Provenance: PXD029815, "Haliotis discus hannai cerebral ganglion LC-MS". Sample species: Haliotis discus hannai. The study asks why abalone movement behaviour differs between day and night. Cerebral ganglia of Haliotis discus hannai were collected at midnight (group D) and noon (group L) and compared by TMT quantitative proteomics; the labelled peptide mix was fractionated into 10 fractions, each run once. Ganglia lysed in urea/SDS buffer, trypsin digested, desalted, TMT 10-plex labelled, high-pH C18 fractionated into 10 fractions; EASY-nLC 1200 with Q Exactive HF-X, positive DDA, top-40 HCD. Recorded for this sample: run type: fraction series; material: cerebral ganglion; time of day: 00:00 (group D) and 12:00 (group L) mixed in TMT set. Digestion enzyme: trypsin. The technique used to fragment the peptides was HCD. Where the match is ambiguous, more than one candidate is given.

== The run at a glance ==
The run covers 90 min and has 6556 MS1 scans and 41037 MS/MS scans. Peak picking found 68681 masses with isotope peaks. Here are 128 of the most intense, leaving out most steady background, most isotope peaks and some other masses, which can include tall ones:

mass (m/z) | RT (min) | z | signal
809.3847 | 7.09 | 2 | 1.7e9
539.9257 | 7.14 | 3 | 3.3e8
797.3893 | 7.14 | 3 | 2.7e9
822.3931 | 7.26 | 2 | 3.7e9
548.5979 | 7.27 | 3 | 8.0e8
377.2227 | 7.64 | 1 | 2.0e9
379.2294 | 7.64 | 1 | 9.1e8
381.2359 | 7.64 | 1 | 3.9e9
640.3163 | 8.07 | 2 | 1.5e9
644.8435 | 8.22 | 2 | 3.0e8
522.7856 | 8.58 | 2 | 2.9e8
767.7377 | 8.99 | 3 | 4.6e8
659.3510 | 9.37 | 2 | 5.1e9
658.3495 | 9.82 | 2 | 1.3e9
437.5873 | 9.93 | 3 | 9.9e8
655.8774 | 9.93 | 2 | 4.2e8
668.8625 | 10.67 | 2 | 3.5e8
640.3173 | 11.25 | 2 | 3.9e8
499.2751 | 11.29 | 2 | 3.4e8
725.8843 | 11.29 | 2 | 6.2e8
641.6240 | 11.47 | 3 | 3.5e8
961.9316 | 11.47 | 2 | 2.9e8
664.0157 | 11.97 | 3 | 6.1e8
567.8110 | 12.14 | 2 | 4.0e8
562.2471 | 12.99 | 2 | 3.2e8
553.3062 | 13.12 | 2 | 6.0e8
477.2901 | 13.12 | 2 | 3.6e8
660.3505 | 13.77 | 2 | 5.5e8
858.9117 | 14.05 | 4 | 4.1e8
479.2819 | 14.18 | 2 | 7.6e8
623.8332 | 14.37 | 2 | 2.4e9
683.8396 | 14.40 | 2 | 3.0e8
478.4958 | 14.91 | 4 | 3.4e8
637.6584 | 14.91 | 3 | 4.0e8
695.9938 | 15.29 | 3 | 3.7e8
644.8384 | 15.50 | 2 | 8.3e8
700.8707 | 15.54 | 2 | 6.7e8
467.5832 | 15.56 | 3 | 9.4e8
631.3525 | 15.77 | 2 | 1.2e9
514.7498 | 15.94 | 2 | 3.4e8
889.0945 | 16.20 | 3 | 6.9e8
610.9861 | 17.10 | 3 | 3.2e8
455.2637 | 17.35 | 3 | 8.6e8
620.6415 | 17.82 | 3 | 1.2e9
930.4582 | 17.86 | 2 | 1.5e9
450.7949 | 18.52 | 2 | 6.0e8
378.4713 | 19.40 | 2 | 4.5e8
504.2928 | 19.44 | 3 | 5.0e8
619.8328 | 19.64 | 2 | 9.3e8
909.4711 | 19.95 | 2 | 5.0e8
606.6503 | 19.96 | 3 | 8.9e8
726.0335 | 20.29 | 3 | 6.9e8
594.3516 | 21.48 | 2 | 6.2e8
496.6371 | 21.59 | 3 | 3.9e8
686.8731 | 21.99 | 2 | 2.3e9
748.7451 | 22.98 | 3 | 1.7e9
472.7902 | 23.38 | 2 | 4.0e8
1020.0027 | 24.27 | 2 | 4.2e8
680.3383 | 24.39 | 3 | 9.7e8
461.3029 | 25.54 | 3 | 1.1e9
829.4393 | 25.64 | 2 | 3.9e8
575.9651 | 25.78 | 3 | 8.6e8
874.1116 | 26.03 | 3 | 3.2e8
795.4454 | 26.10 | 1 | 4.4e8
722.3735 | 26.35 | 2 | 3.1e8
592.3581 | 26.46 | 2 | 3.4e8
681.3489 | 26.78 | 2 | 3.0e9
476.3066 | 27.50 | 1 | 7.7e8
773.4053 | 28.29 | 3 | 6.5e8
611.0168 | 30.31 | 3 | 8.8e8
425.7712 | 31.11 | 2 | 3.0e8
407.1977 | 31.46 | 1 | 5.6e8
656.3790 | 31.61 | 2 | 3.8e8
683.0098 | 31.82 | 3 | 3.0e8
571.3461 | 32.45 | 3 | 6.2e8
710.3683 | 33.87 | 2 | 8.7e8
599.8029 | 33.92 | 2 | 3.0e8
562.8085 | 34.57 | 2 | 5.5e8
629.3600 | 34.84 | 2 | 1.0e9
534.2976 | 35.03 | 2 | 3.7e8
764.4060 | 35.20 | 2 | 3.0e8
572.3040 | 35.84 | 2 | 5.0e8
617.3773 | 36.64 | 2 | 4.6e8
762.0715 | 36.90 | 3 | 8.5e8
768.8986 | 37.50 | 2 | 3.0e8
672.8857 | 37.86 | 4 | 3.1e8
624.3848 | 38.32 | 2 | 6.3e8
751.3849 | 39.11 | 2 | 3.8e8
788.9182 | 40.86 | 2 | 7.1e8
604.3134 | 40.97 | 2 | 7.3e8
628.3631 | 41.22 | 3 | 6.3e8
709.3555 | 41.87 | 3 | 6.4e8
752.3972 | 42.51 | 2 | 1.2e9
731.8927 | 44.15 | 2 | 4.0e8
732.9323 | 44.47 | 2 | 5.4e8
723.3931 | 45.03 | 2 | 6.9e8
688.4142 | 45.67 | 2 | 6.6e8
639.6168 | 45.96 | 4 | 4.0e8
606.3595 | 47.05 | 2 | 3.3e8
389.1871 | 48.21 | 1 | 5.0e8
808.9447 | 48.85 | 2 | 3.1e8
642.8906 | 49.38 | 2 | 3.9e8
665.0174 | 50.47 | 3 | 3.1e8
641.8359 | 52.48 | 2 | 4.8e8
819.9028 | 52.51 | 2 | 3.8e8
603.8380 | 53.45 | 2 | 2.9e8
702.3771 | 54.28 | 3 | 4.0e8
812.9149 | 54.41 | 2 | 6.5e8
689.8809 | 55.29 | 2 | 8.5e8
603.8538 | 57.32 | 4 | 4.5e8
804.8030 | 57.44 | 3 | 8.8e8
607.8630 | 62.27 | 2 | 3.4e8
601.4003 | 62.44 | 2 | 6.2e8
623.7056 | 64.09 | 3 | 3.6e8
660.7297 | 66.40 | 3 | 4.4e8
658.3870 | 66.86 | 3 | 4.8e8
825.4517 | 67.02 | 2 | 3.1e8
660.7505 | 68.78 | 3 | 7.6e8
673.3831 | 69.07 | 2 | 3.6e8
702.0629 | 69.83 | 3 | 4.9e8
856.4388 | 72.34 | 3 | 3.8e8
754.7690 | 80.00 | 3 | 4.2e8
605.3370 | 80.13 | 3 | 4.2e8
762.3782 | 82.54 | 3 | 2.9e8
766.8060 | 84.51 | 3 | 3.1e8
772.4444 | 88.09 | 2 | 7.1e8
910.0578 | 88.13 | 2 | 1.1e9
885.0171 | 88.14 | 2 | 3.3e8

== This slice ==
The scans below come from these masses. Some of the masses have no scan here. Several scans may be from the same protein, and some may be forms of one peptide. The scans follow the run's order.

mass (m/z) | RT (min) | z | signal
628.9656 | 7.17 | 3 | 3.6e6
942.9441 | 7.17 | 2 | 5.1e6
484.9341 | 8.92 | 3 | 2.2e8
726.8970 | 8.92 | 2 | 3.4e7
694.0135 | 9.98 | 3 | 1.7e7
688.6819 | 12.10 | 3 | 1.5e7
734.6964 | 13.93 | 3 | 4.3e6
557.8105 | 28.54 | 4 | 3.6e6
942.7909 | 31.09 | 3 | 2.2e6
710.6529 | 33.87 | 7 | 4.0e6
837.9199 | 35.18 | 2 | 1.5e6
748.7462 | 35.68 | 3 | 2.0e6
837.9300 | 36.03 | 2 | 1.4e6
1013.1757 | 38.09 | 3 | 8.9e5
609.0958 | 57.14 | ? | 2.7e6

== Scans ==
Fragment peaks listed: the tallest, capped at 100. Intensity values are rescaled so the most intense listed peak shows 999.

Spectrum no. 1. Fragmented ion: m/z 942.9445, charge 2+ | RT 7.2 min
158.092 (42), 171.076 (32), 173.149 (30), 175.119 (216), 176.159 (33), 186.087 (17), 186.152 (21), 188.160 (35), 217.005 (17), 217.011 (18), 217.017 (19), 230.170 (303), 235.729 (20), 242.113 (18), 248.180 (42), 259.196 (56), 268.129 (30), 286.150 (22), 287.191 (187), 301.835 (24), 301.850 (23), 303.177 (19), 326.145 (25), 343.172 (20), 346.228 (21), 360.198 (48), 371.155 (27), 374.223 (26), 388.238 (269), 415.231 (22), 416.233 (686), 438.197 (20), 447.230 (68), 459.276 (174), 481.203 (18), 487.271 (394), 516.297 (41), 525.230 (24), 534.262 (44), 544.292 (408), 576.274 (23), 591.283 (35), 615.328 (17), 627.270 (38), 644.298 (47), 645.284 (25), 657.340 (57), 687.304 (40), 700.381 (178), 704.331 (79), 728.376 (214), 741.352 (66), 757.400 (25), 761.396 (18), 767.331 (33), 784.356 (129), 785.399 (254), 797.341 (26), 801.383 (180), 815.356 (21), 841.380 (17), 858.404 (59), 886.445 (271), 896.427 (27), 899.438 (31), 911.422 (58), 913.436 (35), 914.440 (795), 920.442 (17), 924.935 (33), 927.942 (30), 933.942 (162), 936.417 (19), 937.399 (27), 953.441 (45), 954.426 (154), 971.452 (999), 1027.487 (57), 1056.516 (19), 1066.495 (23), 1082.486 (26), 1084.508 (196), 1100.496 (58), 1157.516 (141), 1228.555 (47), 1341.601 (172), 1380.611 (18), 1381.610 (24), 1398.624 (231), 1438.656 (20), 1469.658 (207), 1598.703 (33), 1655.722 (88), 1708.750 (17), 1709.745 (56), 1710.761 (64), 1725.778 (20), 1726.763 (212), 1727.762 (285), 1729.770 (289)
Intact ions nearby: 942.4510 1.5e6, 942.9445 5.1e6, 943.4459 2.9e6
Ions assigned:
y1-NH3: 158.092
int GP[Oxidation]: 171.076
y1: 175.119
int GQ: 186.087
tag ion: 230.170
int AGP[Oxidation]: 242.113
a1: 259.196
int P[Oxidation]GP: 268.129
y2-NH3: 286.150
b1: 287.191
y2: 303.177
y3-NH3: 343.172
y3: 360.198
int EAGP[Oxidation]: 371.155
a2: 388.238
b2: 416.233
int P[Oxidation]GPP[Oxidation]G: 438.197
y4: 447.230
a3: 459.276
b3: 487.271
a4: 516.297
int P[Oxidation]GPP[Oxidation]GS: 525.230
y5: 534.262
b4: 544.292
y6: 591.283
b5: 657.340
y7-NH3: 687.304
a6: 700.381
y7: 704.331
b6: 728.376
a7: 757.400
y8-NH3: 784.356
b7: 785.399
y8: 801.383
y9-NH3: 841.380
y9: 858.404
a8: 886.445
b8-H2O: 896.427
b8: 914.440
p-H2O++: 933.942
y10-H2O: 953.441
y10-NH3: 954.426
y10: 971.452
b9: 1027.487
a10: 1056.516
b10-H2O: 1066.495
y11-H2O: 1082.486
b10: 1084.508
y11: 1100.496
y12: 1157.516
y13: 1228.555
y14: 1341.601
y15-H2O: 1380.611
y15-H2O iso1: 1381.610
y15: 1398.624
b14: 1438.656
y16: 1469.658
y17: 1598.703
b17: 1710.761
Candidate: [TMT6plex]-GEAGP[Oxidation]AGEP[Oxidation]GPP[Oxidation]GSSGQR (90%)
From: Type I collagen (A0A3G1ZIU1, Haliotis discus)

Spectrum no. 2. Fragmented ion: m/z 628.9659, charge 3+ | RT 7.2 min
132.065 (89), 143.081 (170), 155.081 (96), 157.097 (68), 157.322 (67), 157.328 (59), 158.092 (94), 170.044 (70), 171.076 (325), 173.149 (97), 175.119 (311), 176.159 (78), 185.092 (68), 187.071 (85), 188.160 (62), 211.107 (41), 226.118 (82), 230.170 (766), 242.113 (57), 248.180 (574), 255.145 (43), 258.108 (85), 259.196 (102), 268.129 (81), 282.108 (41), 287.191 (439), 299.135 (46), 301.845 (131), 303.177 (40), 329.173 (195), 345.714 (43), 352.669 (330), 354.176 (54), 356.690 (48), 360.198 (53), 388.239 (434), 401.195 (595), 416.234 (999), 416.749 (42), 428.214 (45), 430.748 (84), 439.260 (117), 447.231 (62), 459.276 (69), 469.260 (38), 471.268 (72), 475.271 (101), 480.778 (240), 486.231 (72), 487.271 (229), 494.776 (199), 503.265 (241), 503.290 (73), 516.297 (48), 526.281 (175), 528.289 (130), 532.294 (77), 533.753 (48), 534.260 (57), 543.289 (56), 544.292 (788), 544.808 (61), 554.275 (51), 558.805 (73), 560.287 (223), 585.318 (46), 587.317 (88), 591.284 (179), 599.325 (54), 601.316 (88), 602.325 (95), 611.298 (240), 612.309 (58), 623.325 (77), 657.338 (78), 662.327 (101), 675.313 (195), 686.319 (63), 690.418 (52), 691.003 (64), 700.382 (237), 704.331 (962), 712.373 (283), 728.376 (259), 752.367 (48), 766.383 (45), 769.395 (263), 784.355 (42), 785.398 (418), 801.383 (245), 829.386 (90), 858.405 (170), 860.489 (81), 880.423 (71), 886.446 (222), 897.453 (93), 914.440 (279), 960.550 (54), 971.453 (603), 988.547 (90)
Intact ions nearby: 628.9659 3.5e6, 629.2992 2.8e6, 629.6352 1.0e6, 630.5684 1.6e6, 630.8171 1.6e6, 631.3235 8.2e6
Same neutral mass as scan 1, at another charge and at about the same time. Recurring here: scan 1's y3, y4, y5, y6, y7, y8, y9 and y10.
Ions assigned:
int GP[Oxidation]-CO: 143.081
int GP: 155.081
int P[Oxidation]A-CO: 157.097
y1-NH3: 158.092
int GP[Oxidation]: 171.076
y1: 175.119
int P[Oxidation]A: 185.092
int GE: 187.071
int PP[Oxidation]: 211.107
tag ion: 230.170
int AGP[Oxidation]: 242.113
int EAG: 258.108
a1: 259.196
int P[Oxidation]GP: 268.129
b1: 287.191
int GP[Oxidation]AG: 299.135
y2: 303.177
y7++: 352.669
y3: 360.198
a2: 388.239
y8++: 401.195
b2: 416.234
y4: 447.231
a3: 459.276
b3-H2O: 469.260
y10++: 486.231
b3: 487.271
a4: 516.297
b4-H2O: 526.281
y5: 534.260
b4: 544.292
y6: 591.284
b5: 657.338
y7-H2O: 686.319
a6: 700.382
y7: 704.331
b6: 728.376
y8-NH3: 784.355
b7: 785.398
y8: 801.383
y9: 858.405
a8: 886.446
b8: 914.440
y10: 971.453
Candidate: [TMT6plex]-GEAGP[Oxidation]AGEP[Oxidation]GPP[Oxidation]GSSGQR (75%)
From: Type I collagen (A0A3G1ZIU1, Haliotis discus), if the peptide is right

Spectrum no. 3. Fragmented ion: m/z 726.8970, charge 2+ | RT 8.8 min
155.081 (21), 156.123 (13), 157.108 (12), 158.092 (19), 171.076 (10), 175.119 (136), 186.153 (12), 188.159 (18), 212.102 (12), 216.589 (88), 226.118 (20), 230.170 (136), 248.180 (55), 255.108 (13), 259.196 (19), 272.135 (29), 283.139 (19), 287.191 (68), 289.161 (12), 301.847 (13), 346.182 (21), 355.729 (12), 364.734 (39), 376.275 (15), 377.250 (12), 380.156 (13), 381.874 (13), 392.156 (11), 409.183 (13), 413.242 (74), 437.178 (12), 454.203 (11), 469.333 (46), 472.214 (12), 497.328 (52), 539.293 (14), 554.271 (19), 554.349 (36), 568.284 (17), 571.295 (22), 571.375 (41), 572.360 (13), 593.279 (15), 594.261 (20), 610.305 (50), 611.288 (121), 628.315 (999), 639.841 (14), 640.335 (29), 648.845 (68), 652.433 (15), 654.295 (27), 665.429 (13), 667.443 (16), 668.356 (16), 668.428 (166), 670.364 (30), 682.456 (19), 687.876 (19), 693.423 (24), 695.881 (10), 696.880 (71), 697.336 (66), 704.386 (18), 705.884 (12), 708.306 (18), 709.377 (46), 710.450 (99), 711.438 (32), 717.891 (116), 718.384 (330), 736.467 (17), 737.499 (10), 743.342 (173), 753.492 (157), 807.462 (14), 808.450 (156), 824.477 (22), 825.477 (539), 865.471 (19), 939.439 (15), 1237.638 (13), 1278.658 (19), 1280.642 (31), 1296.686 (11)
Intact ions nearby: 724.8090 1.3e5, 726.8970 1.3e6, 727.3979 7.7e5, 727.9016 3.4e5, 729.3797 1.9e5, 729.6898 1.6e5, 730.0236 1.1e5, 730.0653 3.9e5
Ions assigned:
int GP: 155.081
y1-H2O: 157.108
y1-NH3: 158.092
y1: 175.119
int PQ: 226.118
tag ion: 230.170
a1: 259.196
y2-NH3: 272.135
int GPQ: 283.139
b1: 287.191
y2: 289.161
y3: 346.182
b6++: 413.242
a3: 469.333
b3: 497.328
int PIGRN[Deamidated]: 539.293
y5-NH3: 554.271
b4: 554.349
y5: 571.295
y6-NH3: 611.288
y6: 628.315
b11++: 639.841
a5: 682.456
b5-NH3: 693.423
b5: 710.450
p-H2O++: 717.891
p-NH3++: 718.384
y7: 743.342
b6-H2O: 807.462
b6-NH3: 808.450
b6: 825.477
b7-NH3: 865.471
y9-NH3: 939.439
Candidate: [TMT6plex]-GPIGRN[Deamidated]GPQGNR (99%)
From: Type I collagen (A0A3G1ZIU1, Haliotis discus)

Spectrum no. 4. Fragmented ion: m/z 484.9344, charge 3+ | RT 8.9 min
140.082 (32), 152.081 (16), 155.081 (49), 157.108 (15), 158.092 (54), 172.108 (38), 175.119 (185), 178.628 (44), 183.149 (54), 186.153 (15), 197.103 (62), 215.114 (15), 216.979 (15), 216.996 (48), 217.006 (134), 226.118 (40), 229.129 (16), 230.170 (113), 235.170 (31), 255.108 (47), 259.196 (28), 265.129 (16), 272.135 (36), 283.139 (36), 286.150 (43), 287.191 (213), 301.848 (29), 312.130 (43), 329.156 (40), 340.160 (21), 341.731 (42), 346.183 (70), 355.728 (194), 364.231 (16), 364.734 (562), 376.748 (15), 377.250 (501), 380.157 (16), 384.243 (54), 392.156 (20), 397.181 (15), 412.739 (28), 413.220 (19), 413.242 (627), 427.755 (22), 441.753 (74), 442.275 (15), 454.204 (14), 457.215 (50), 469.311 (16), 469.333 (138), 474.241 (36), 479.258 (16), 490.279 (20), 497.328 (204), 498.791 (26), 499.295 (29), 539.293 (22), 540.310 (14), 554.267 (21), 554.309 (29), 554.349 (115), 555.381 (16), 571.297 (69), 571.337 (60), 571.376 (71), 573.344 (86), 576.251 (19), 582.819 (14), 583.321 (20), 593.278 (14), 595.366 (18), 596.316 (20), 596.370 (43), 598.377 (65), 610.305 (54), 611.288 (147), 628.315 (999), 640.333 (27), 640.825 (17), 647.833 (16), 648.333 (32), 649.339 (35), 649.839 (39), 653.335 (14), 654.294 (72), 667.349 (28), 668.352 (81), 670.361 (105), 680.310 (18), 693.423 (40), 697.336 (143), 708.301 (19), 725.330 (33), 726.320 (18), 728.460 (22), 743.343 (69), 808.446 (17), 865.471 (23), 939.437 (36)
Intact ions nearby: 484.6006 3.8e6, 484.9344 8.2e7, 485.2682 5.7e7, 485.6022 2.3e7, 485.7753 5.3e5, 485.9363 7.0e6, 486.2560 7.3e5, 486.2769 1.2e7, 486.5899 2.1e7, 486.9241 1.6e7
Same neutral mass as scan 3, in a different charge state and at about the same time. Recurring here: that scan's b3, b4, b6++, y1, y3, y5, y6 and y7.
Ions assigned:
int GP: 155.081
y1-H2O: 157.108
y1-NH3: 158.092
y1: 175.119
int PQ: 226.118
tag ion: 230.170
a1: 259.196
y2-NH3: 272.135
int GPQ: 283.139
y5++: 286.150
b1: 287.191
y3-NH3: 329.156
int GPQG: 340.160
y3: 346.183
b5++: 355.728
b2: 384.243
int PQGN: 397.181
b6++: 413.242
b7++: 441.753
y4-NH3: 457.215
a3: 469.333
y4: 474.241
p-NH3+++: 479.258
b8++: 490.279
b3: 497.328
int PIGRN[Deamidated]: 539.293
y5-NH3: 554.267
b9++: 554.309
b4: 554.349
y5: 571.297
b10++: 582.819
b10++ iso1: 583.321
int PIGRN[Deamidated]G: 596.316
y6-NH3: 611.288
y6: 628.315
b5-NH3: 693.423
y7-NH3: 726.320
y7: 743.343
b6-NH3: 808.446
b7-NH3: 865.471
y9-NH3: 939.437
Candidate: [TMT6plex]-GPIGRN[Deamidated]GPQGNR (99%)
From: Type I collagen (A0A3G1ZIU1, Haliotis discus)

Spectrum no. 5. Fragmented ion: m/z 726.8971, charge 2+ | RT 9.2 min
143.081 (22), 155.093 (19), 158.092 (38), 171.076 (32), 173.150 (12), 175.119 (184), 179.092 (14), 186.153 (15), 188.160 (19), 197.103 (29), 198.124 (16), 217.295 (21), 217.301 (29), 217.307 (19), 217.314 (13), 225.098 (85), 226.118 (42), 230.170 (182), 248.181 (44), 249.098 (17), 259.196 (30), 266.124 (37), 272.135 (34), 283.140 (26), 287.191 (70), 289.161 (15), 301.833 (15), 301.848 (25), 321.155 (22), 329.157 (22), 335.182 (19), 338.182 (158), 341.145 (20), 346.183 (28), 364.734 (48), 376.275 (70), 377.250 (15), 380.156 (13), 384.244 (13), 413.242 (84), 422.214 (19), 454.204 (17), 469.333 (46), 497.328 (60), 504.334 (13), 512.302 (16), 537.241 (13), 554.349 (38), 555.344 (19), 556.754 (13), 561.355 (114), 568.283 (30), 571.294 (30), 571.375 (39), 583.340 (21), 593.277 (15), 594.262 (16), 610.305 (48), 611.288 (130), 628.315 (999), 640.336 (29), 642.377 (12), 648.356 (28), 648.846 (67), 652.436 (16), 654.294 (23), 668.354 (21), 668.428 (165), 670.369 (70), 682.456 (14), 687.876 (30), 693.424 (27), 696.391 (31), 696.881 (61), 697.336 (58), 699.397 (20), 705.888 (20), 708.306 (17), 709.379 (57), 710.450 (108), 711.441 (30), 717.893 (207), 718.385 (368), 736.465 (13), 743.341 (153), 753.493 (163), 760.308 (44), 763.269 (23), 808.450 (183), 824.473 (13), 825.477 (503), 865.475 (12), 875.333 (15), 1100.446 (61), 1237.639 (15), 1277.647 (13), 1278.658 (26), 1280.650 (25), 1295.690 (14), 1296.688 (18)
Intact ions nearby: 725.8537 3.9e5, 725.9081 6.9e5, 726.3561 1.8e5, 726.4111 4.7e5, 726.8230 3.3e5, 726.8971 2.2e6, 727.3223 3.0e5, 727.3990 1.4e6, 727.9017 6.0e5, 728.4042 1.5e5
Same precursor as scan 3 and at about the same time. Shared peaks include scan 3's b6, b6++, y1, y2, y3, y5, y6 and y7.
Ions assigned:
y1-NH3: 158.092
y1: 175.119
int PQ-CO: 198.124
int PQ: 226.118
tag ion: 230.170
a1: 259.196
y2-NH3: 272.135
int GPQ: 283.140
b1: 287.191
y2: 289.161
y3-NH3: 329.157
y3: 346.183
b2: 384.244
b6++: 413.242
a3: 469.333
b3: 497.328
b4: 554.349
y5: 571.294
y6-NH3: 611.288
y6: 628.315
a5: 682.456
b5-NH3: 693.424
b5: 710.450
p-H2O++: 717.893
p-NH3++: 718.385
y7: 743.341
b6-NH3: 808.450
b6: 825.477
b7-NH3: 865.475
Candidate: [TMT6plex]-GPIGRN[Deamidated]GPQGNR (99%)
From: Type I collagen (A0A3G1ZIU1, Haliotis discus)

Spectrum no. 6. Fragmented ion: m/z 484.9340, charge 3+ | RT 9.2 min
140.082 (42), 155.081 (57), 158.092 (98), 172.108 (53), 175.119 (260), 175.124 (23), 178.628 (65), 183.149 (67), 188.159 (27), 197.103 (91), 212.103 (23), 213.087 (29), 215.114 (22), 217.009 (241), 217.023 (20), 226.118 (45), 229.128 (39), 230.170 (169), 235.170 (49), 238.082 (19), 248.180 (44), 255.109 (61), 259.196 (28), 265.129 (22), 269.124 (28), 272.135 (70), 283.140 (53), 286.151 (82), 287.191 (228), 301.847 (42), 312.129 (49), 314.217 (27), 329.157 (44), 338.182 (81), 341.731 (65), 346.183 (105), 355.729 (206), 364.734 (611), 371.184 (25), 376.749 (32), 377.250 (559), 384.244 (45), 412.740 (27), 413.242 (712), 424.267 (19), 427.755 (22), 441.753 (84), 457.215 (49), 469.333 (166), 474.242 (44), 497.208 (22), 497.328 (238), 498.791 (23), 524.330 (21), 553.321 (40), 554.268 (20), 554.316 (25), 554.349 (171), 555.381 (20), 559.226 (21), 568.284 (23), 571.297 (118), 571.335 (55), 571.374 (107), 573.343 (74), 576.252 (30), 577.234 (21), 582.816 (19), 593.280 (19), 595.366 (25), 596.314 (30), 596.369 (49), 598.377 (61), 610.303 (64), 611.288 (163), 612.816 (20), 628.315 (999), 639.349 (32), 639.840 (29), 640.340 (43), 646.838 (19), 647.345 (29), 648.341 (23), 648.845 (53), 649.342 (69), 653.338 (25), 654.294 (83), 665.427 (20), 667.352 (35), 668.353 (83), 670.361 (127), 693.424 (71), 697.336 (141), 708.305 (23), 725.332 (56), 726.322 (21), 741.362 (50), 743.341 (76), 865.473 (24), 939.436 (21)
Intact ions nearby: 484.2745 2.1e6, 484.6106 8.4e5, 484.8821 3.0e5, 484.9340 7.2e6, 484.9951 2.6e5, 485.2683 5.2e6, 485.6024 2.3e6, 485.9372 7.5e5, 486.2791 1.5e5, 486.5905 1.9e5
The same neutral mass as scan 5, at another charge and at about the same time. Shared peaks include scan 5's b3, b4, b6++, y1, y3, y5, y6 and y7.
Ions assigned:
int GP: 155.081
y1-NH3: 158.092
y1: 175.119
int PQ: 226.118
tag ion: 230.170
a1: 259.196
y2-NH3: 272.135
int GPQ: 283.140
y5++: 286.151
b1: 287.191
y3-NH3: 329.157
y3: 346.183
b5++: 355.729
b2: 384.244
b6++: 413.242
int PIGR: 424.267
b7++: 441.753
y4-NH3: 457.215
a3: 469.333
y4: 474.242
b3: 497.328
y5-NH3: 554.268
b4: 554.349
y5: 571.297
b10++: 582.816
int PIGRN[Deamidated]G: 596.314
y6-NH3: 611.288
y6: 628.315
b11++: 639.840
b11++ iso1: 640.340
b5-NH3: 693.424
y7-NH3: 726.322
y7: 743.341
b7-NH3: 865.473
y9-NH3: 939.436
Candidate: [TMT6plex]-GPIGRN[Deamidated]GPQGNR (99%)
From: Type I collagen (A0A3G1ZIU1, Haliotis discus)

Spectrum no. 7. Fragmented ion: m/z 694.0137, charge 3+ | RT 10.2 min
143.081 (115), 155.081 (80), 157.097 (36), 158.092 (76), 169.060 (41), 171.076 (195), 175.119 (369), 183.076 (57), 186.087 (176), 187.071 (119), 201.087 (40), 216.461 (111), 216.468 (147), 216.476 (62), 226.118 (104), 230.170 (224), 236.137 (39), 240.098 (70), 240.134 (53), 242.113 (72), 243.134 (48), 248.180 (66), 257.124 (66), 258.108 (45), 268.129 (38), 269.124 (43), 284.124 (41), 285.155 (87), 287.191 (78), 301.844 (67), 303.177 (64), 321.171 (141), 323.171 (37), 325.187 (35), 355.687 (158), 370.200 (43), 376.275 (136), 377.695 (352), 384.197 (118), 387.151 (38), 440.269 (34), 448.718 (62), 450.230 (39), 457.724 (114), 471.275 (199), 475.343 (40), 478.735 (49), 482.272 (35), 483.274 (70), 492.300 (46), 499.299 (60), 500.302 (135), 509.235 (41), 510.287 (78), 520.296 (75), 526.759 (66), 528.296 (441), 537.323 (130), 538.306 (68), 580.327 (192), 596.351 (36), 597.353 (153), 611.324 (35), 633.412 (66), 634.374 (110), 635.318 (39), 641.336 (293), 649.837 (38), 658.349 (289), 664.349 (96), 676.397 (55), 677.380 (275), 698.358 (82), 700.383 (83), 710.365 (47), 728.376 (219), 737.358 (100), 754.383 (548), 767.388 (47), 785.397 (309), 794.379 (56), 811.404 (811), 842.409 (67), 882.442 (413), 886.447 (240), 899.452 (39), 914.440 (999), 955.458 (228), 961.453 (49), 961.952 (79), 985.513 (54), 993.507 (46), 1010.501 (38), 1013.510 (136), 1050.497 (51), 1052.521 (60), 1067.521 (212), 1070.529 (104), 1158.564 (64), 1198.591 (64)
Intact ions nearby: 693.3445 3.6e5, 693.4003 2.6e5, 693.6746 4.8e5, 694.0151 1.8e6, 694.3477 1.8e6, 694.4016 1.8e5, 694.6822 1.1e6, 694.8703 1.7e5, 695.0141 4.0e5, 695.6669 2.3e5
Ions assigned:
int GP[Oxidation]-CO: 143.081
int PG: 155.081
int VG: 157.097
y1-NH3: 158.092
int GE-H2O: 169.060
int GP[Oxidation]: 171.076
y1: 175.119
int P[Oxidation]S-H2O: 183.076
int GQ: 186.087
int GE: 187.071
int P[Oxidation]S: 201.087
tag ion: 230.170
int SGP[Oxidation]-H2O: 240.098
int PSG: 242.113
int GQA: 257.124
int SGP[Oxidation]: 258.108
int GP[Oxidation]P: 268.129
int VGQ: 285.155
b1: 287.191
y3: 303.177
y7++: 321.171
y8++: 377.695
int P[Oxidation]SGE: 387.151
b3: 471.275
a4: 500.302
int P[Oxidation]PGP[Oxidation]AG: 509.235
b4-H2O: 510.287
b4: 528.296
a6: 700.383
b6-H2O: 710.365
b6: 728.376
y8-NH3: 737.358
y8: 754.383
b7-H2O: 767.388
b7: 785.397
y9-NH3: 794.379
y9: 811.404
y10: 882.442
a8: 886.447
b8: 914.440
a9: 985.513
y11: 1010.501
b9: 1013.510
y12-NH3: 1050.497
b10-H2O: 1052.521
y12: 1067.521
b10: 1070.529
b11: 1198.591
Candidate: [TMT6plex]-GPSGP[Oxidation]SGEVGQAGP[Oxidation]PGP[Oxidation]AGAR (50%) or [TMT6plex]-GPSGP[Oxidation]SGEVGQAGPP[Oxidation]GP[Oxidation]AGAR (20%)
From: Type I collagen (A0A3G1ZIU1, Haliotis discus), if the peptide is right

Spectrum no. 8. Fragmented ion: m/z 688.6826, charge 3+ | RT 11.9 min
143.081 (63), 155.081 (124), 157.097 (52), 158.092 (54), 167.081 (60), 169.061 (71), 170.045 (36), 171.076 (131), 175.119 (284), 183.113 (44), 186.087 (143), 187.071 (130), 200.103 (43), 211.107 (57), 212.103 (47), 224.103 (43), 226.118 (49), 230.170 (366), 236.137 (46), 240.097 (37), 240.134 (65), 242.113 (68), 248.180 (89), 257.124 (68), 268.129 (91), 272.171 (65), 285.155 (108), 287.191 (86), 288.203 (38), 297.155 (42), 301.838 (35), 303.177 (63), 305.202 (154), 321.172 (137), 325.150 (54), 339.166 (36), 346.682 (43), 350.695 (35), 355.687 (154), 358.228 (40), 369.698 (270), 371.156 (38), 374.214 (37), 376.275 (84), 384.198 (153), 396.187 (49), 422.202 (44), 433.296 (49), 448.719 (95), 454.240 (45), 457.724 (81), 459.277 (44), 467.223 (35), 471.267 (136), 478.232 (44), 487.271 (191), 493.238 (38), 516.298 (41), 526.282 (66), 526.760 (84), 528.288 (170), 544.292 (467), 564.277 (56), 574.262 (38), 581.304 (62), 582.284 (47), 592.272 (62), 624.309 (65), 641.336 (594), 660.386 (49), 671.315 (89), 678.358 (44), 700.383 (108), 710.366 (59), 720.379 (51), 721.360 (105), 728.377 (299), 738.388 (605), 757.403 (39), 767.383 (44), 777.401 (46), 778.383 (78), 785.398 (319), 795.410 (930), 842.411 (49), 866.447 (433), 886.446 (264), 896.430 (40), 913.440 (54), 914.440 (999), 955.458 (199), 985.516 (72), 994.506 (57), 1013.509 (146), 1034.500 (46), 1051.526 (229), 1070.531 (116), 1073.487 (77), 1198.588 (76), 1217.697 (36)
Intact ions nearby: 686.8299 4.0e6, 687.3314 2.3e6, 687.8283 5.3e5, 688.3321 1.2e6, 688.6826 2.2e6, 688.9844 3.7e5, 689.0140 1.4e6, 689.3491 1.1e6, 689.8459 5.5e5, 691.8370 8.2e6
Ions assigned:
int P[Oxidation]G-CO: 143.081
int GP: 155.081
int VG: 157.097
y1-NH3: 158.092
int GE-H2O: 169.061
int P[Oxidation]G: 171.076
y1: 175.119
int PP[Oxidation]-CO: 183.113
int GQ: 186.087
int GE: 187.071
int QA: 200.103
int PP[Oxidation]: 211.107
int SGP-H2O: 224.103
int AGP: 226.118
tag ion: 230.170
y5++: 236.137
int SGP: 242.113
int GQA: 257.124
int GPP[Oxidation]: 268.129
int VGQ: 285.155
b1: 287.191
int PAGA: 297.155
y3: 303.177
y7++: 321.172
int GPP[Oxidation]G: 325.150
int AGPP[Oxidation]: 339.166
y8++: 369.698
int PSGE: 371.156
y4: 374.214
int P[Oxidation]GPAG: 396.187
y5-NH3: 454.240
a3: 459.277
int P[Oxidation]GPAGA: 467.223
y5: 471.267
b3: 487.271
int PP[Oxidation]GPAG: 493.238
a4: 516.298
b4-H2O: 526.282
y6: 528.288
b4: 544.292
y7-NH3: 624.309
a6: 700.383
b6-H2O: 710.366
y8-NH3: 721.360
b6: 728.377
y8: 738.388
a7: 757.403
b7-H2O: 767.383
y9-NH3: 778.383
b7: 785.398
y9: 795.410
y10: 866.447
a8: 886.446
b8-H2O: 896.430
b8: 914.440
a9: 985.516
y11: 994.506
b9: 1013.509
y12-NH3: 1034.500
y12: 1051.526
b10: 1070.531
b11: 1198.588
Candidate: [TMT6plex]-GP[Oxidation]SGPSGEVGQAGPP[Oxidation]GPAGAR (75%)
From: Type I collagen (A0A3G1ZIU1, Haliotis discus), if the peptide is right

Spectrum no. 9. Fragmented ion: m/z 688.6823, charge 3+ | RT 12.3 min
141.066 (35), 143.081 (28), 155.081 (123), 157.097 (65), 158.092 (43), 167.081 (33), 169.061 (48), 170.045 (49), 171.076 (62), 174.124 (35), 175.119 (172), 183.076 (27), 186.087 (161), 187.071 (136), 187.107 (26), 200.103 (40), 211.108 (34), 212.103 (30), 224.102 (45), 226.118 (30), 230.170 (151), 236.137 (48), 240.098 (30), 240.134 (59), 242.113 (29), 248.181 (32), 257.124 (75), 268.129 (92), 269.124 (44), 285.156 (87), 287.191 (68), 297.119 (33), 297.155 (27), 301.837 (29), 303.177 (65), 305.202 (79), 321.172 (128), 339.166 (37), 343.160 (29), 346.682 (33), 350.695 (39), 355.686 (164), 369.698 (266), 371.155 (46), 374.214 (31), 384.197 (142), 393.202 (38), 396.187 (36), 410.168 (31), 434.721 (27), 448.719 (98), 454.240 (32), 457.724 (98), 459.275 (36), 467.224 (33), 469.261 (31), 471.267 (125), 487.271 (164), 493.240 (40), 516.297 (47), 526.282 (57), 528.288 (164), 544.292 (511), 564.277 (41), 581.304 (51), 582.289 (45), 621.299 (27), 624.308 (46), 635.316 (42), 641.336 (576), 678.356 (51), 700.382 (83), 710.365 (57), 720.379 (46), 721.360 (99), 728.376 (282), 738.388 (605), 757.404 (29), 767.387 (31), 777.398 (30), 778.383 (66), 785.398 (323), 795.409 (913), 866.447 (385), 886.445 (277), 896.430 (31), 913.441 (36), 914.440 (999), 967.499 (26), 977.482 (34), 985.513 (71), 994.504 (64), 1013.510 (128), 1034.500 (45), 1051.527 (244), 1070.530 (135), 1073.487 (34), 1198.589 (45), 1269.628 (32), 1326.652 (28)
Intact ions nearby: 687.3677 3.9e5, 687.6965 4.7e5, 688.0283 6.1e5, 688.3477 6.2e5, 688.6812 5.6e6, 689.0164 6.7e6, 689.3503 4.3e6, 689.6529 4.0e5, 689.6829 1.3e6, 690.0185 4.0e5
Ions assigned:
int P[Oxidation]G-CO: 143.081
int GP: 155.081
int VG: 157.097
y1-NH3: 158.092
int GE-H2O: 169.061
int P[Oxidation]G: 171.076
y1: 175.119
int GQ: 186.087
int GE: 187.071
int QA: 200.103
int PP[Oxidation]: 211.108
int SGP-H2O: 224.102
int AGP: 226.118
tag ion: 230.170
y5++: 236.137
int SGP: 242.113
int GQA: 257.124
int GPP[Oxidation]: 268.129
int VGQ: 285.156
b1: 287.191
int PAGA: 297.155
y3: 303.177
y7++: 321.172
int AGPP[Oxidation]: 339.166
int GEVG: 343.160
y8++: 369.698
int PSGE: 371.155
y4: 374.214
int P[Oxidation]GPAG: 396.187
y5-NH3: 454.240
a3: 459.275
int P[Oxidation]GPAGA: 467.224
b3-H2O: 469.261
y5: 471.267
b3: 487.271
int PP[Oxidation]GPAG: 493.240
a4: 516.297
b4-H2O: 526.282
y6: 528.288
b4: 544.292
y7-NH3: 624.308
a6: 700.382
b6-H2O: 710.365
y8-NH3: 721.360
b6: 728.376
y8: 738.388
a7: 757.404
b7-H2O: 767.387
y9-NH3: 778.383
b7: 785.398
y9: 795.409
y10: 866.447
a8: 886.445
b8-H2O: 896.430
b8: 914.440
y11-NH3: 977.482
a9: 985.513
y11: 994.504
b9: 1013.510
y12-NH3: 1034.500
y12: 1051.527
b10: 1070.530
b11: 1198.589
b12: 1269.628
b13: 1326.652
Candidate: [TMT6plex]-GP[Oxidation]SGPSGEVGQAGPP[Oxidation]GPAGAR (75%)
From: Type I collagen (A0A3G1ZIU1, Haliotis discus), if the peptide is right

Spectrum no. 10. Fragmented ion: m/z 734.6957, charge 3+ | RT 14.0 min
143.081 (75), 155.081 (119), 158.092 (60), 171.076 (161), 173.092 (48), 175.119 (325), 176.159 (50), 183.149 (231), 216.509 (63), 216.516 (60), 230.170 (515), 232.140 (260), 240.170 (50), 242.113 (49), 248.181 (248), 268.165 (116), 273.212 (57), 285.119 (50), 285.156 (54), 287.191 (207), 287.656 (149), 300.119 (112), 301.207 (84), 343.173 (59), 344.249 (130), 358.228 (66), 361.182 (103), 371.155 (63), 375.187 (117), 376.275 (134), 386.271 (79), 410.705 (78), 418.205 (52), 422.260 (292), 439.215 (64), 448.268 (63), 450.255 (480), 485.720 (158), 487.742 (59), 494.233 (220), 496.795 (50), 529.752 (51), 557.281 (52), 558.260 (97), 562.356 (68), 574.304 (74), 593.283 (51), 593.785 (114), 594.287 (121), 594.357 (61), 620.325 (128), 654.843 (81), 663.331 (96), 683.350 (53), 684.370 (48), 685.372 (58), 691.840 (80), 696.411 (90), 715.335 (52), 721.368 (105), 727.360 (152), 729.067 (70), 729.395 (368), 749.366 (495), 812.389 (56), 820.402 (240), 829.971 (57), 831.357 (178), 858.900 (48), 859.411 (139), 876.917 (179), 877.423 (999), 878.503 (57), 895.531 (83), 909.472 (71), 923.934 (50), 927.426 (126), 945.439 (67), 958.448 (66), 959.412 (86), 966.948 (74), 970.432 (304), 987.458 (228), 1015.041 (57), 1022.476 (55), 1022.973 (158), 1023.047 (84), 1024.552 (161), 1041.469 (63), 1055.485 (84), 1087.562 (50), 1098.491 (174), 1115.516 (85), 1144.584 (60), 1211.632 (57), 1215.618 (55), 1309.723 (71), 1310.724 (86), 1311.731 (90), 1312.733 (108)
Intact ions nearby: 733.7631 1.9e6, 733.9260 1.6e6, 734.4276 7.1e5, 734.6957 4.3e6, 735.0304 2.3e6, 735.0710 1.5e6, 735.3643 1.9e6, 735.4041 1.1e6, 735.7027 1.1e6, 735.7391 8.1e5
Ions assigned:
int P[Oxidation]G-CO: 143.081
int GP: 155.081
y1-NH3: 158.092
int P[Oxidation]G: 171.076
y1: 175.119
tag ion: 230.170
y2: 232.140
int GAP[Oxidation]: 242.113
int GPI: 268.165
int P[Oxidation]GN: 285.119
b1: 287.191
y5++: 287.656
int P[Oxidation]GE: 300.119
y3-H2O: 343.173
y3: 361.182
int P[Oxidation]GEA: 371.155
a2: 422.260
b2: 450.255
y9-NH3++: 485.720
y9++: 494.233
y10++: 529.752
y5-NH3: 557.281
y11++: 558.260
y5: 574.304
b4: 620.325
y13++: 663.331
y14++: 691.840
a5: 721.368
y15++: 727.360
b5: 749.366
b6: 820.402
b7-H2O: 859.411
y18++: 876.917
b7: 877.423
y19++: 958.448
y9-NH3: 970.432
y9: 987.458
y10-NH3: 1041.469
b9: 1087.562
y11-NH3: 1098.491
y11: 1115.516
b10: 1144.584
b11: 1215.618
Candidate: [TMT6plex]-GYP[Oxidation]GEAGPIGAP[Oxidation]GNEGREGR (75%)
From: Type I collagen (A0A3G1ZIU1, Haliotis discus), if the peptide is right

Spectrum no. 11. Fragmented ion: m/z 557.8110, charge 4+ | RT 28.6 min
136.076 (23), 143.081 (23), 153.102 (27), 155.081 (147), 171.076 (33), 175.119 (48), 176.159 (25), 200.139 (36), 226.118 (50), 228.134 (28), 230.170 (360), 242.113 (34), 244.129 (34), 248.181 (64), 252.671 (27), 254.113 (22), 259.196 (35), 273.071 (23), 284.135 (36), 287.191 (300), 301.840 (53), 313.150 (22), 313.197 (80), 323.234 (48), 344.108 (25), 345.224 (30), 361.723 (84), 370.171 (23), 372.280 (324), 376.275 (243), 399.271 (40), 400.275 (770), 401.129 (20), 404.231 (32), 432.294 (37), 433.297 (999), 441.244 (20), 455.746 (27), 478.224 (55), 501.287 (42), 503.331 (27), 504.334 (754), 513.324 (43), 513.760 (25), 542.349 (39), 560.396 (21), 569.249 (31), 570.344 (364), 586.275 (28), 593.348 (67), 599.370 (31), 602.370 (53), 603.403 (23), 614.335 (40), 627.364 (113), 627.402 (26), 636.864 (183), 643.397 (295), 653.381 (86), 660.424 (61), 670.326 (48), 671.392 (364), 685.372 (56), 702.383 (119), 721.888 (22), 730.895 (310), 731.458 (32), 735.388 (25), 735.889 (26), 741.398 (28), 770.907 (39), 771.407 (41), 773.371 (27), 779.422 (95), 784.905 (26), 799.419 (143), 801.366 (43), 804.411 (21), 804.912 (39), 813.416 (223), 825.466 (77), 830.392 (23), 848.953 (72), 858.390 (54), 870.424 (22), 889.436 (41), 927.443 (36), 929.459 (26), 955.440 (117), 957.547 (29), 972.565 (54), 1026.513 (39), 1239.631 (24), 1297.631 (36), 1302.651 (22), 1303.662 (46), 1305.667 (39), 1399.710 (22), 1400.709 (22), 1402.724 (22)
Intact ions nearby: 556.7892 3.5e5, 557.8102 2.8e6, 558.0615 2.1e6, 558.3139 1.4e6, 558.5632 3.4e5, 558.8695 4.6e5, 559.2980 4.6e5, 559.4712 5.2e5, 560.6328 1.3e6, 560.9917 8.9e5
Ions assigned:
int AA: 143.081
int PG: 155.081
int P[Oxidation]G: 171.076
int AGV: 228.134
tag ion: 230.170
int P[Oxidation]GA: 242.113
y3++: 252.671
a1: 259.196
b1: 287.191
int GTPG: 313.150
int P[Oxidation]GAAG: 370.171
a2: 372.280
y1: 376.275
b2: 400.275
y2: 433.297
y3: 504.334
b3: 513.324
a4: 542.349
b4: 570.344
int PGMSGR: 586.275
y11++: 593.348
y4: 603.403
y12++: 636.864
y5-NH3: 643.397
b5-H2O: 653.381
y5: 660.424
b5: 671.392
y13++: 702.383
y14-H2O++: 721.888
y14++: 730.895
y6: 731.458
y15-NH3++: 770.907
y15-NH3++ iso1: 771.407
y15++: 779.422
b15++: 784.905
b16-H2O++: 804.411
b16-H2O++ iso1: 804.912
b16++: 813.416
b7: 825.466
y9: 972.565
b11-NH3: 1239.631
Candidate: [TMT6plex]-GLP[Oxidation]GTPGMSGRP[Oxidation]GAAGVAGK[TMT6plex] (75%)
From: Type I collagen (A0A3G1ZIU1, Haliotis discus), if the peptide is right

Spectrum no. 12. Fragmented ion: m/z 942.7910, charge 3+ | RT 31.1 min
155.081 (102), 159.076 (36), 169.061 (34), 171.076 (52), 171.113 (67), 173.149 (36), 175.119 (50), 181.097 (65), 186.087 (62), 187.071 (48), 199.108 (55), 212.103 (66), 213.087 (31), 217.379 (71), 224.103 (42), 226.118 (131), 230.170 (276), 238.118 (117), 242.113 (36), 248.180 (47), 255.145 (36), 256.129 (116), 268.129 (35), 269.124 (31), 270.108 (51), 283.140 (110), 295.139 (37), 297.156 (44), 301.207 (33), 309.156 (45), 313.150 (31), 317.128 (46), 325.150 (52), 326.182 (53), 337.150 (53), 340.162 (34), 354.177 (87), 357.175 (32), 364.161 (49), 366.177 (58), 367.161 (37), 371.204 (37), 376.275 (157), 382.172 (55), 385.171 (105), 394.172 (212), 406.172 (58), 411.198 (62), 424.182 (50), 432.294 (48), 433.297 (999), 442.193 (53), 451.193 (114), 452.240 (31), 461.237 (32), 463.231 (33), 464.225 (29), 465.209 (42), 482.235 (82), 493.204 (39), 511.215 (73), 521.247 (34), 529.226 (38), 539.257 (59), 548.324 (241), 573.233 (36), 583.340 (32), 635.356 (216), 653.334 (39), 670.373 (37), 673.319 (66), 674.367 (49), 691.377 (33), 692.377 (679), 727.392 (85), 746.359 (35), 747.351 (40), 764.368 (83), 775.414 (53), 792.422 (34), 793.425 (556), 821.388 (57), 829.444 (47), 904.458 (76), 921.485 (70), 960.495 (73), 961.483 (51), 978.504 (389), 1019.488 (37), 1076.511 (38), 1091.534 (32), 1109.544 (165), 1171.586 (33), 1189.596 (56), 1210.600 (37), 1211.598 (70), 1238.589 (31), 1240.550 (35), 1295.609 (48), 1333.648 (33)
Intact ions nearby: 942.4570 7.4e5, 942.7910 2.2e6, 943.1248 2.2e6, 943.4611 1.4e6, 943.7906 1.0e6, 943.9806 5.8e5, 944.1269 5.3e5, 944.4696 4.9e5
Ions assigned:
b2: 155.081
int TG: 159.076
int GE-H2O: 169.061
int GL: 171.113
int PT-H2O: 181.097
int QG: 186.087
int GE: 187.071
int PT: 199.108
int SGP-H2O: 224.103
b3: 226.118
tag ion: 230.170
int GPT-H2O: 238.118
int SGP: 242.113
a4: 255.145
int GPT: 256.129
b4: 283.140
int PAGA: 297.156
int GPTG: 313.150
int MGQ: 317.128
a5: 326.182
int GPQG: 340.162
b5: 354.177
y1: 376.275
int PTGE: 385.171
int QGPQ: 411.198
y2: 433.297
y7-H2O++: 452.240
b6-H2O: 464.225
b6-NH3: 465.209
b6: 482.235
b7-H2O: 521.247
b7: 539.257
y3: 548.324
int PTGEMG: 573.233
y4: 635.356
y5-H2O: 674.367
y5: 692.377
b9-H2O: 746.359
y13++: 747.351
b9: 764.368
y6-H2O: 775.414
y6: 793.425
b10: 821.388
y7-NH3: 904.458
y7: 921.485
y8-H2O: 960.495
y8-NH3: 961.483
y8: 978.504
b12: 1019.488
b13: 1076.511
y9-H2O: 1091.534
y9: 1109.544
b14-H2O: 1171.586
b14: 1189.596
y10: 1238.589
y11: 1295.609
b16: 1333.648
Candidate: GPAGAQGPQGPTGLSGPTGEMGQTGSDGK[TMT6plex] (99%)
From: Type I collagen (A0A3G1ZIU1, Haliotis discus)

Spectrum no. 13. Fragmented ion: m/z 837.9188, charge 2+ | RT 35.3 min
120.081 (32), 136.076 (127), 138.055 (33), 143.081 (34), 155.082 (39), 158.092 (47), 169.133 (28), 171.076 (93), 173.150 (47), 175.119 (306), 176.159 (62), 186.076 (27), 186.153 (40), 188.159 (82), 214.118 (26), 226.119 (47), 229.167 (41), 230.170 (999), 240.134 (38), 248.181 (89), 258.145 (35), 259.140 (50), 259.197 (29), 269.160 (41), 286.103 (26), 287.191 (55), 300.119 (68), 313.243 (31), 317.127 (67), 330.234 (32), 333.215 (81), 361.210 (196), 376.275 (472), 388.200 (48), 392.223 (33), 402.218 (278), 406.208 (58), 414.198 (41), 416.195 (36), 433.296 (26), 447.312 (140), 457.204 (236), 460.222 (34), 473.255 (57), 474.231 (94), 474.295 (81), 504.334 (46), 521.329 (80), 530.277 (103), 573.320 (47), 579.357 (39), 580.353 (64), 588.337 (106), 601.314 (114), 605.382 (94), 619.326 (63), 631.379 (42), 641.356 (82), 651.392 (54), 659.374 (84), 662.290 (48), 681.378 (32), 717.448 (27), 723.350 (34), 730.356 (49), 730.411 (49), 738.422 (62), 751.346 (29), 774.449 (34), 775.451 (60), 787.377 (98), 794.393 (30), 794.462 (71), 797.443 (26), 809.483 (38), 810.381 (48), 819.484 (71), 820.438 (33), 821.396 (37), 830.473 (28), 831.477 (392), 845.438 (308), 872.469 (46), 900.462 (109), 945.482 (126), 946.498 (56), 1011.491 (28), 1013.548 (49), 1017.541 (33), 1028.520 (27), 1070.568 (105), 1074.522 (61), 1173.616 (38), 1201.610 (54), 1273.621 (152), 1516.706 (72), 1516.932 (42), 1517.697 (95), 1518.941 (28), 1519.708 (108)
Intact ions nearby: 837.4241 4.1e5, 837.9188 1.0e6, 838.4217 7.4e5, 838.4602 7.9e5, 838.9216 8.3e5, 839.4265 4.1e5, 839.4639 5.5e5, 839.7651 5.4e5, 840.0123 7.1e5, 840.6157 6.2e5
Ions assigned:
y1-NH3: 158.092
y1: 175.119
tag ion: 230.170
a1: 259.197
b1: 287.191
int P[Oxidation]GE: 300.119
b2: 402.218
y4-NH3: 457.204
b3: 473.255
y4: 474.231
b4: 530.277
a5: 573.320
b5: 601.314
y6: 662.290
b6: 730.356
b7: 787.377
a8: 872.469
b8: 900.462
y9: 945.482
b9: 1013.548
b10: 1070.568
y10: 1074.522
a11: 1173.616
b11: 1201.610
y13: 1273.621
Candidate: [TMT6plex]-GDAGAQ[Deamidated]GLIGMP[Oxidation]GER (99%)
From: Type I collagen (A0A3G1ZIU1, Haliotis discus)

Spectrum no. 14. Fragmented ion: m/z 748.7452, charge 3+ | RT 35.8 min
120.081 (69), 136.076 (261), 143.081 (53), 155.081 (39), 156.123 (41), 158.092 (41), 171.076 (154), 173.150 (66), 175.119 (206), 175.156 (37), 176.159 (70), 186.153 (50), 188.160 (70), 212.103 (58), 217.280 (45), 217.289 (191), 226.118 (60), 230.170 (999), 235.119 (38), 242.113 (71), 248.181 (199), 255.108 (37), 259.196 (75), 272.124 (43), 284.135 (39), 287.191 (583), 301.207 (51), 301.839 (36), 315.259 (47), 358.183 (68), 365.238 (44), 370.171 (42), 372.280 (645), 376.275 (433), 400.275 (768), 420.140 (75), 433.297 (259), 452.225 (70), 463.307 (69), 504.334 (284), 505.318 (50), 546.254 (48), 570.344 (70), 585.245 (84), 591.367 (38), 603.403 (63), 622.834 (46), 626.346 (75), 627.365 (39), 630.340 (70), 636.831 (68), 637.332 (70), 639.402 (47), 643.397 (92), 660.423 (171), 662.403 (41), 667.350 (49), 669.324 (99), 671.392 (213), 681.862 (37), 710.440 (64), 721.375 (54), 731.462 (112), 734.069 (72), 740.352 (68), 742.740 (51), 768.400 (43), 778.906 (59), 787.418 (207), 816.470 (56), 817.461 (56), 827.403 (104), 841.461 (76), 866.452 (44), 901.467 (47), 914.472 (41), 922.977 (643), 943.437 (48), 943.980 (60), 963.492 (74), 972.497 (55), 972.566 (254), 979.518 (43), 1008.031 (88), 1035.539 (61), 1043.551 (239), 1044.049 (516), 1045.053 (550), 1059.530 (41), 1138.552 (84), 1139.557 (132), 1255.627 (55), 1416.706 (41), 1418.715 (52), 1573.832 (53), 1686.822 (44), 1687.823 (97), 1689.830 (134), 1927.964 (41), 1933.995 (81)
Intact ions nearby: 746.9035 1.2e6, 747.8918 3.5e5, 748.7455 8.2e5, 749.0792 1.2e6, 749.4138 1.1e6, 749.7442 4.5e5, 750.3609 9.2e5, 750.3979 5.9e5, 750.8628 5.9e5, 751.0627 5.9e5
Ions assigned:
int AA: 143.081
int P[Oxidation]G: 171.076
tag ion: 230.170
int P[Oxidation]GA: 242.113
a1: 259.196
int P[Oxidation]GT: 272.124
b1: 287.191
int P[Oxidation]GAAG: 370.171
a2: 372.280
y1: 376.275
b2: 400.275
y2: 433.297
y3: 504.334
b4: 570.344
y4: 603.403
b11++: 636.831
b11++ iso1: 637.332
y5-NH3: 643.397
y5: 660.423
b5: 671.392
y6: 731.462
p-H2O+++: 742.740
y15-NH3++: 778.906
y15++: 787.418
b7: 841.461
y17++: 866.452
y18-NH3++: 914.472
y18++: 922.977
b8: 972.497
y9: 972.566
y19++: 979.518
b9: 1059.530
b11-NH3: 1255.627
y15: 1573.832
Candidate: [TMT6plex]-GLP[Oxidation]GTP[Oxidation]GMSGRP[Oxidation]GAAGVAGK[TMT6plex] (75%)
From: Type I collagen (A0A3G1ZIU1, Haliotis discus), if the peptide is right

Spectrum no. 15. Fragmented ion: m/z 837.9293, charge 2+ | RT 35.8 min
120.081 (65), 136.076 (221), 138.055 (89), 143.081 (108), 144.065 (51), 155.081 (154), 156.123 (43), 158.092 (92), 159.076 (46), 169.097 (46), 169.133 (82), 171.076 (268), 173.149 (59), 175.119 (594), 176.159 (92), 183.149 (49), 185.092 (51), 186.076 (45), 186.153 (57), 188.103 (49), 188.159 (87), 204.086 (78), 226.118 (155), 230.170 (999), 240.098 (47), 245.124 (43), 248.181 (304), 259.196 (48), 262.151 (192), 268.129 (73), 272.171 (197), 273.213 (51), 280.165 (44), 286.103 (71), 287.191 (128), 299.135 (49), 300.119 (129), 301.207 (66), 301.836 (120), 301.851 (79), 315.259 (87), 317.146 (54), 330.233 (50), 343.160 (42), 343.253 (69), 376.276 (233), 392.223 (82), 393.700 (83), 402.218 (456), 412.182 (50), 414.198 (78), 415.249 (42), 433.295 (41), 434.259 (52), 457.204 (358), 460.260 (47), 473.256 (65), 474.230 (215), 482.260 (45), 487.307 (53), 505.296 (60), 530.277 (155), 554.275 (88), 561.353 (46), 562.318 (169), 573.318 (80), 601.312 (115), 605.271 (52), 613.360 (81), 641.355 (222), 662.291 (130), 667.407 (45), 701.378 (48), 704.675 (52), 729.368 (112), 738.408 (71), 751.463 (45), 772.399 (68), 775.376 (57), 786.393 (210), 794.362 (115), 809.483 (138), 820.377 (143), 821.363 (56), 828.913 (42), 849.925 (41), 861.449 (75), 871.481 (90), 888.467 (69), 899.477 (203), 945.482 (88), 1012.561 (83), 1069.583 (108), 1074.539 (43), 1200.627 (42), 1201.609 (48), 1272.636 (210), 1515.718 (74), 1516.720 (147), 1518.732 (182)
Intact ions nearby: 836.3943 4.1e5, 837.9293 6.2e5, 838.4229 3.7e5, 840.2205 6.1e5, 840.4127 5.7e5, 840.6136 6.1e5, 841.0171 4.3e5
Ions assigned:
y1-NH3: 158.092
y1: 175.119
tag ion: 230.170
a1: 259.196
b1: 287.191
int P[Oxidation]GE: 300.119
b2: 402.218
y4-NH3: 457.204
b3: 473.256
y4: 474.230
b4: 530.277
a5: 573.318
b5: 601.312
y5: 605.271
y6: 662.291
a6: 701.378
b6: 729.368
y7: 775.376
b7: 786.393
p-NH3++: 828.913
a8: 871.481
y8: 888.467
b8: 899.477
y9: 945.482
b9: 1012.561
b10: 1069.583
b11: 1200.627
y12: 1201.609
y13: 1272.636
Candidate: [TMT6plex]-GDAGAQGLIGMP[Oxidation]GER isolated at M+1 (99%)
From: Type I collagen (A0A3G1ZIU1, Haliotis discus)

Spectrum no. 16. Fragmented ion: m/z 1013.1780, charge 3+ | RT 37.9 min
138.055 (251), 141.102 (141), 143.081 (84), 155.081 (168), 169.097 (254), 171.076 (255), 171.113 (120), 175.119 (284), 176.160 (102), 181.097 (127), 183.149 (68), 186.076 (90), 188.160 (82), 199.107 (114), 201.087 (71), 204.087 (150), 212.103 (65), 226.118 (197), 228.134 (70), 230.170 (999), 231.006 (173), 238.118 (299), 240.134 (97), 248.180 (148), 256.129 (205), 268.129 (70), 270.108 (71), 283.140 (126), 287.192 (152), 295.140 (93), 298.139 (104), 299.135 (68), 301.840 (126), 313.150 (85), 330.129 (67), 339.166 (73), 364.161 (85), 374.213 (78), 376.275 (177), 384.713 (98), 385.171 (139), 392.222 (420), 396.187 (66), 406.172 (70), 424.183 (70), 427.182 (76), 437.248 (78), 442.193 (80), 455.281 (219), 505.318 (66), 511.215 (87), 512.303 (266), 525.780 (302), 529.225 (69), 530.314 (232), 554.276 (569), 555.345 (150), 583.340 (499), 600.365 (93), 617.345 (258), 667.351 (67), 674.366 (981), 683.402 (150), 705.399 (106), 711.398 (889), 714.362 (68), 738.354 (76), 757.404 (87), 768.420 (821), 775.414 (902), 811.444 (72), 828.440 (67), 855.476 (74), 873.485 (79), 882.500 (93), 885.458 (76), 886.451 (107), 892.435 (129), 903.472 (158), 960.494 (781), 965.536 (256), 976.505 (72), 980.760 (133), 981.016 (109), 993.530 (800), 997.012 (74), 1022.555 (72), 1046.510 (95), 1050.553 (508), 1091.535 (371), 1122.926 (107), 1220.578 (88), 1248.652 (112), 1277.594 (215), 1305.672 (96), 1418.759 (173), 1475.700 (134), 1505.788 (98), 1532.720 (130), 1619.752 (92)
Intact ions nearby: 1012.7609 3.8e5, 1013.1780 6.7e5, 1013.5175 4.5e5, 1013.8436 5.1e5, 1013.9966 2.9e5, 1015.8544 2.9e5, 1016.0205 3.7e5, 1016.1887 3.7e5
Ions assigned:
int PA-CO: 141.102
int GP: 155.081
int PA: 169.097
int GL: 171.113
int PT-H2O: 181.097
int PT: 199.107
int PQ: 226.118
tag ion: 230.170
int GPT-H2O: 238.118
int GPT: 256.129
int QGP: 283.140
b1: 287.192
int GPTG: 313.150
y1: 376.275
int PTGE: 385.171
b3: 455.281
b4: 512.303
y3: 530.314
a5: 555.345
b5: 583.340
y4: 617.345
y5: 674.366
a6: 683.402
b6: 711.398
y13++: 738.354
y6-H2O: 757.404
b7: 768.420
y6: 775.414
y7-H2O: 885.458
y7-NH3: 886.451
y7: 903.472
y8: 960.494
a9: 965.536
b9-NH3: 976.505
b9: 993.530
a10: 1022.555
b10: 1050.553
y9: 1091.535
y10: 1220.578
b12: 1248.652
y11: 1277.594
b13: 1305.672
b14: 1418.759
y13: 1475.700
b15: 1505.788
y14: 1532.720
y15: 1619.752
Candidate: [TMT6plex]-GPAGAQGPQGPTGLSGPTGEMGQTGSD[Dehydrated]GK[TMT6plex] (85%)
From: Type I collagen (A0A3G1ZIU1, Haliotis discus)

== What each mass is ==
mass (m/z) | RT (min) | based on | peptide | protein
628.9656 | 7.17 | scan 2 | [TMT6plex]-GEAGP[Oxidation]AGEP[Oxidation]GPP[Oxidation]GSSGQR (uncertain) | Type I collagen (A0A3G1ZIU1), if the peptide is right
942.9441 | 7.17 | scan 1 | [TMT6plex]-GEAGP[Oxidation]AGEP[Oxidation]GPP[Oxidation]GSSGQR | Type I collagen (A0A3G1ZIU1)
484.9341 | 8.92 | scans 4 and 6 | [TMT6plex]-GPIGRN[Deamidated]GPQGNR | Type I collagen (A0A3G1ZIU1)
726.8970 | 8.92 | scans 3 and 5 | [TMT6plex]-GPIGRN[Deamidated]GPQGNR | Type I collagen (A0A3G1ZIU1)
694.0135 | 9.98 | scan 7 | [TMT6plex]-GPSGP[Oxidation]SGEVGQAGP[Oxidation]PGP[Oxidation]AGAR (uncertain) | Type I collagen (A0A3G1ZIU1), if the peptide is right
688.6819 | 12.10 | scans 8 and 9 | [TMT6plex]-GP[Oxidation]SGPSGEVGQAGPP[Oxidation]GPAGAR (uncertain) | Type I collagen (A0A3G1ZIU1), if the peptide is right
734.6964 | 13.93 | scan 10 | [TMT6plex]-GYP[Oxidation]GEAGPIGAP[Oxidation]GNEGREGR (uncertain) | Type I collagen (A0A3G1ZIU1), if the peptide is right
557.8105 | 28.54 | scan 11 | [TMT6plex]-GLP[Oxidation]GTPGMSGRP[Oxidation]GAAGVAGK[TMT6plex] (uncertain) | Type I collagen (A0A3G1ZIU1), if the peptide is right
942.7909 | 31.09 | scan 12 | GPAGAQGPQGPTGLSGPTGEMGQTGSDGK[TMT6plex] | Type I collagen (A0A3G1ZIU1)
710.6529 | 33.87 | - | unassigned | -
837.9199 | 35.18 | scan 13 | [TMT6plex]-GDAGAQ[Deamidated]GLIGMP[Oxidation]GER | Type I collagen (A0A3G1ZIU1)
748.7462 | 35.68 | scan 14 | [TMT6plex]-GLP[Oxidation]GTP[Oxidation]GMSGRP[Oxidation]GAAGVAGK[TMT6plex] (uncertain) | Type I collagen (A0A3G1ZIU1), if the peptide is right
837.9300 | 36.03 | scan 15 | [TMT6plex]-GDAGAQGLIGMP[Oxidation]GER isolated at M+1 | Type I collagen (A0A3G1ZIU1)
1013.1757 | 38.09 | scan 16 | [TMT6plex]-GPAGAQGPQGPTGLSGPTGEMGQTGSD[Dehydrated]GK[TMT6plex] | Type I collagen (A0A3G1ZIU1)
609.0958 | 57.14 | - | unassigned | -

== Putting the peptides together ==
- Scans 1, 3, 4, 5, 6, 12, 13, 15 and 16: 4 peptides of Type I collagen (A0A3G1ZIU1, Haliotis discus). These scans cover residues 655-681 and 721-767 of its 1378 residues. Scans 2, 7, 8, 9, 10, 11 and 14 may belong here too.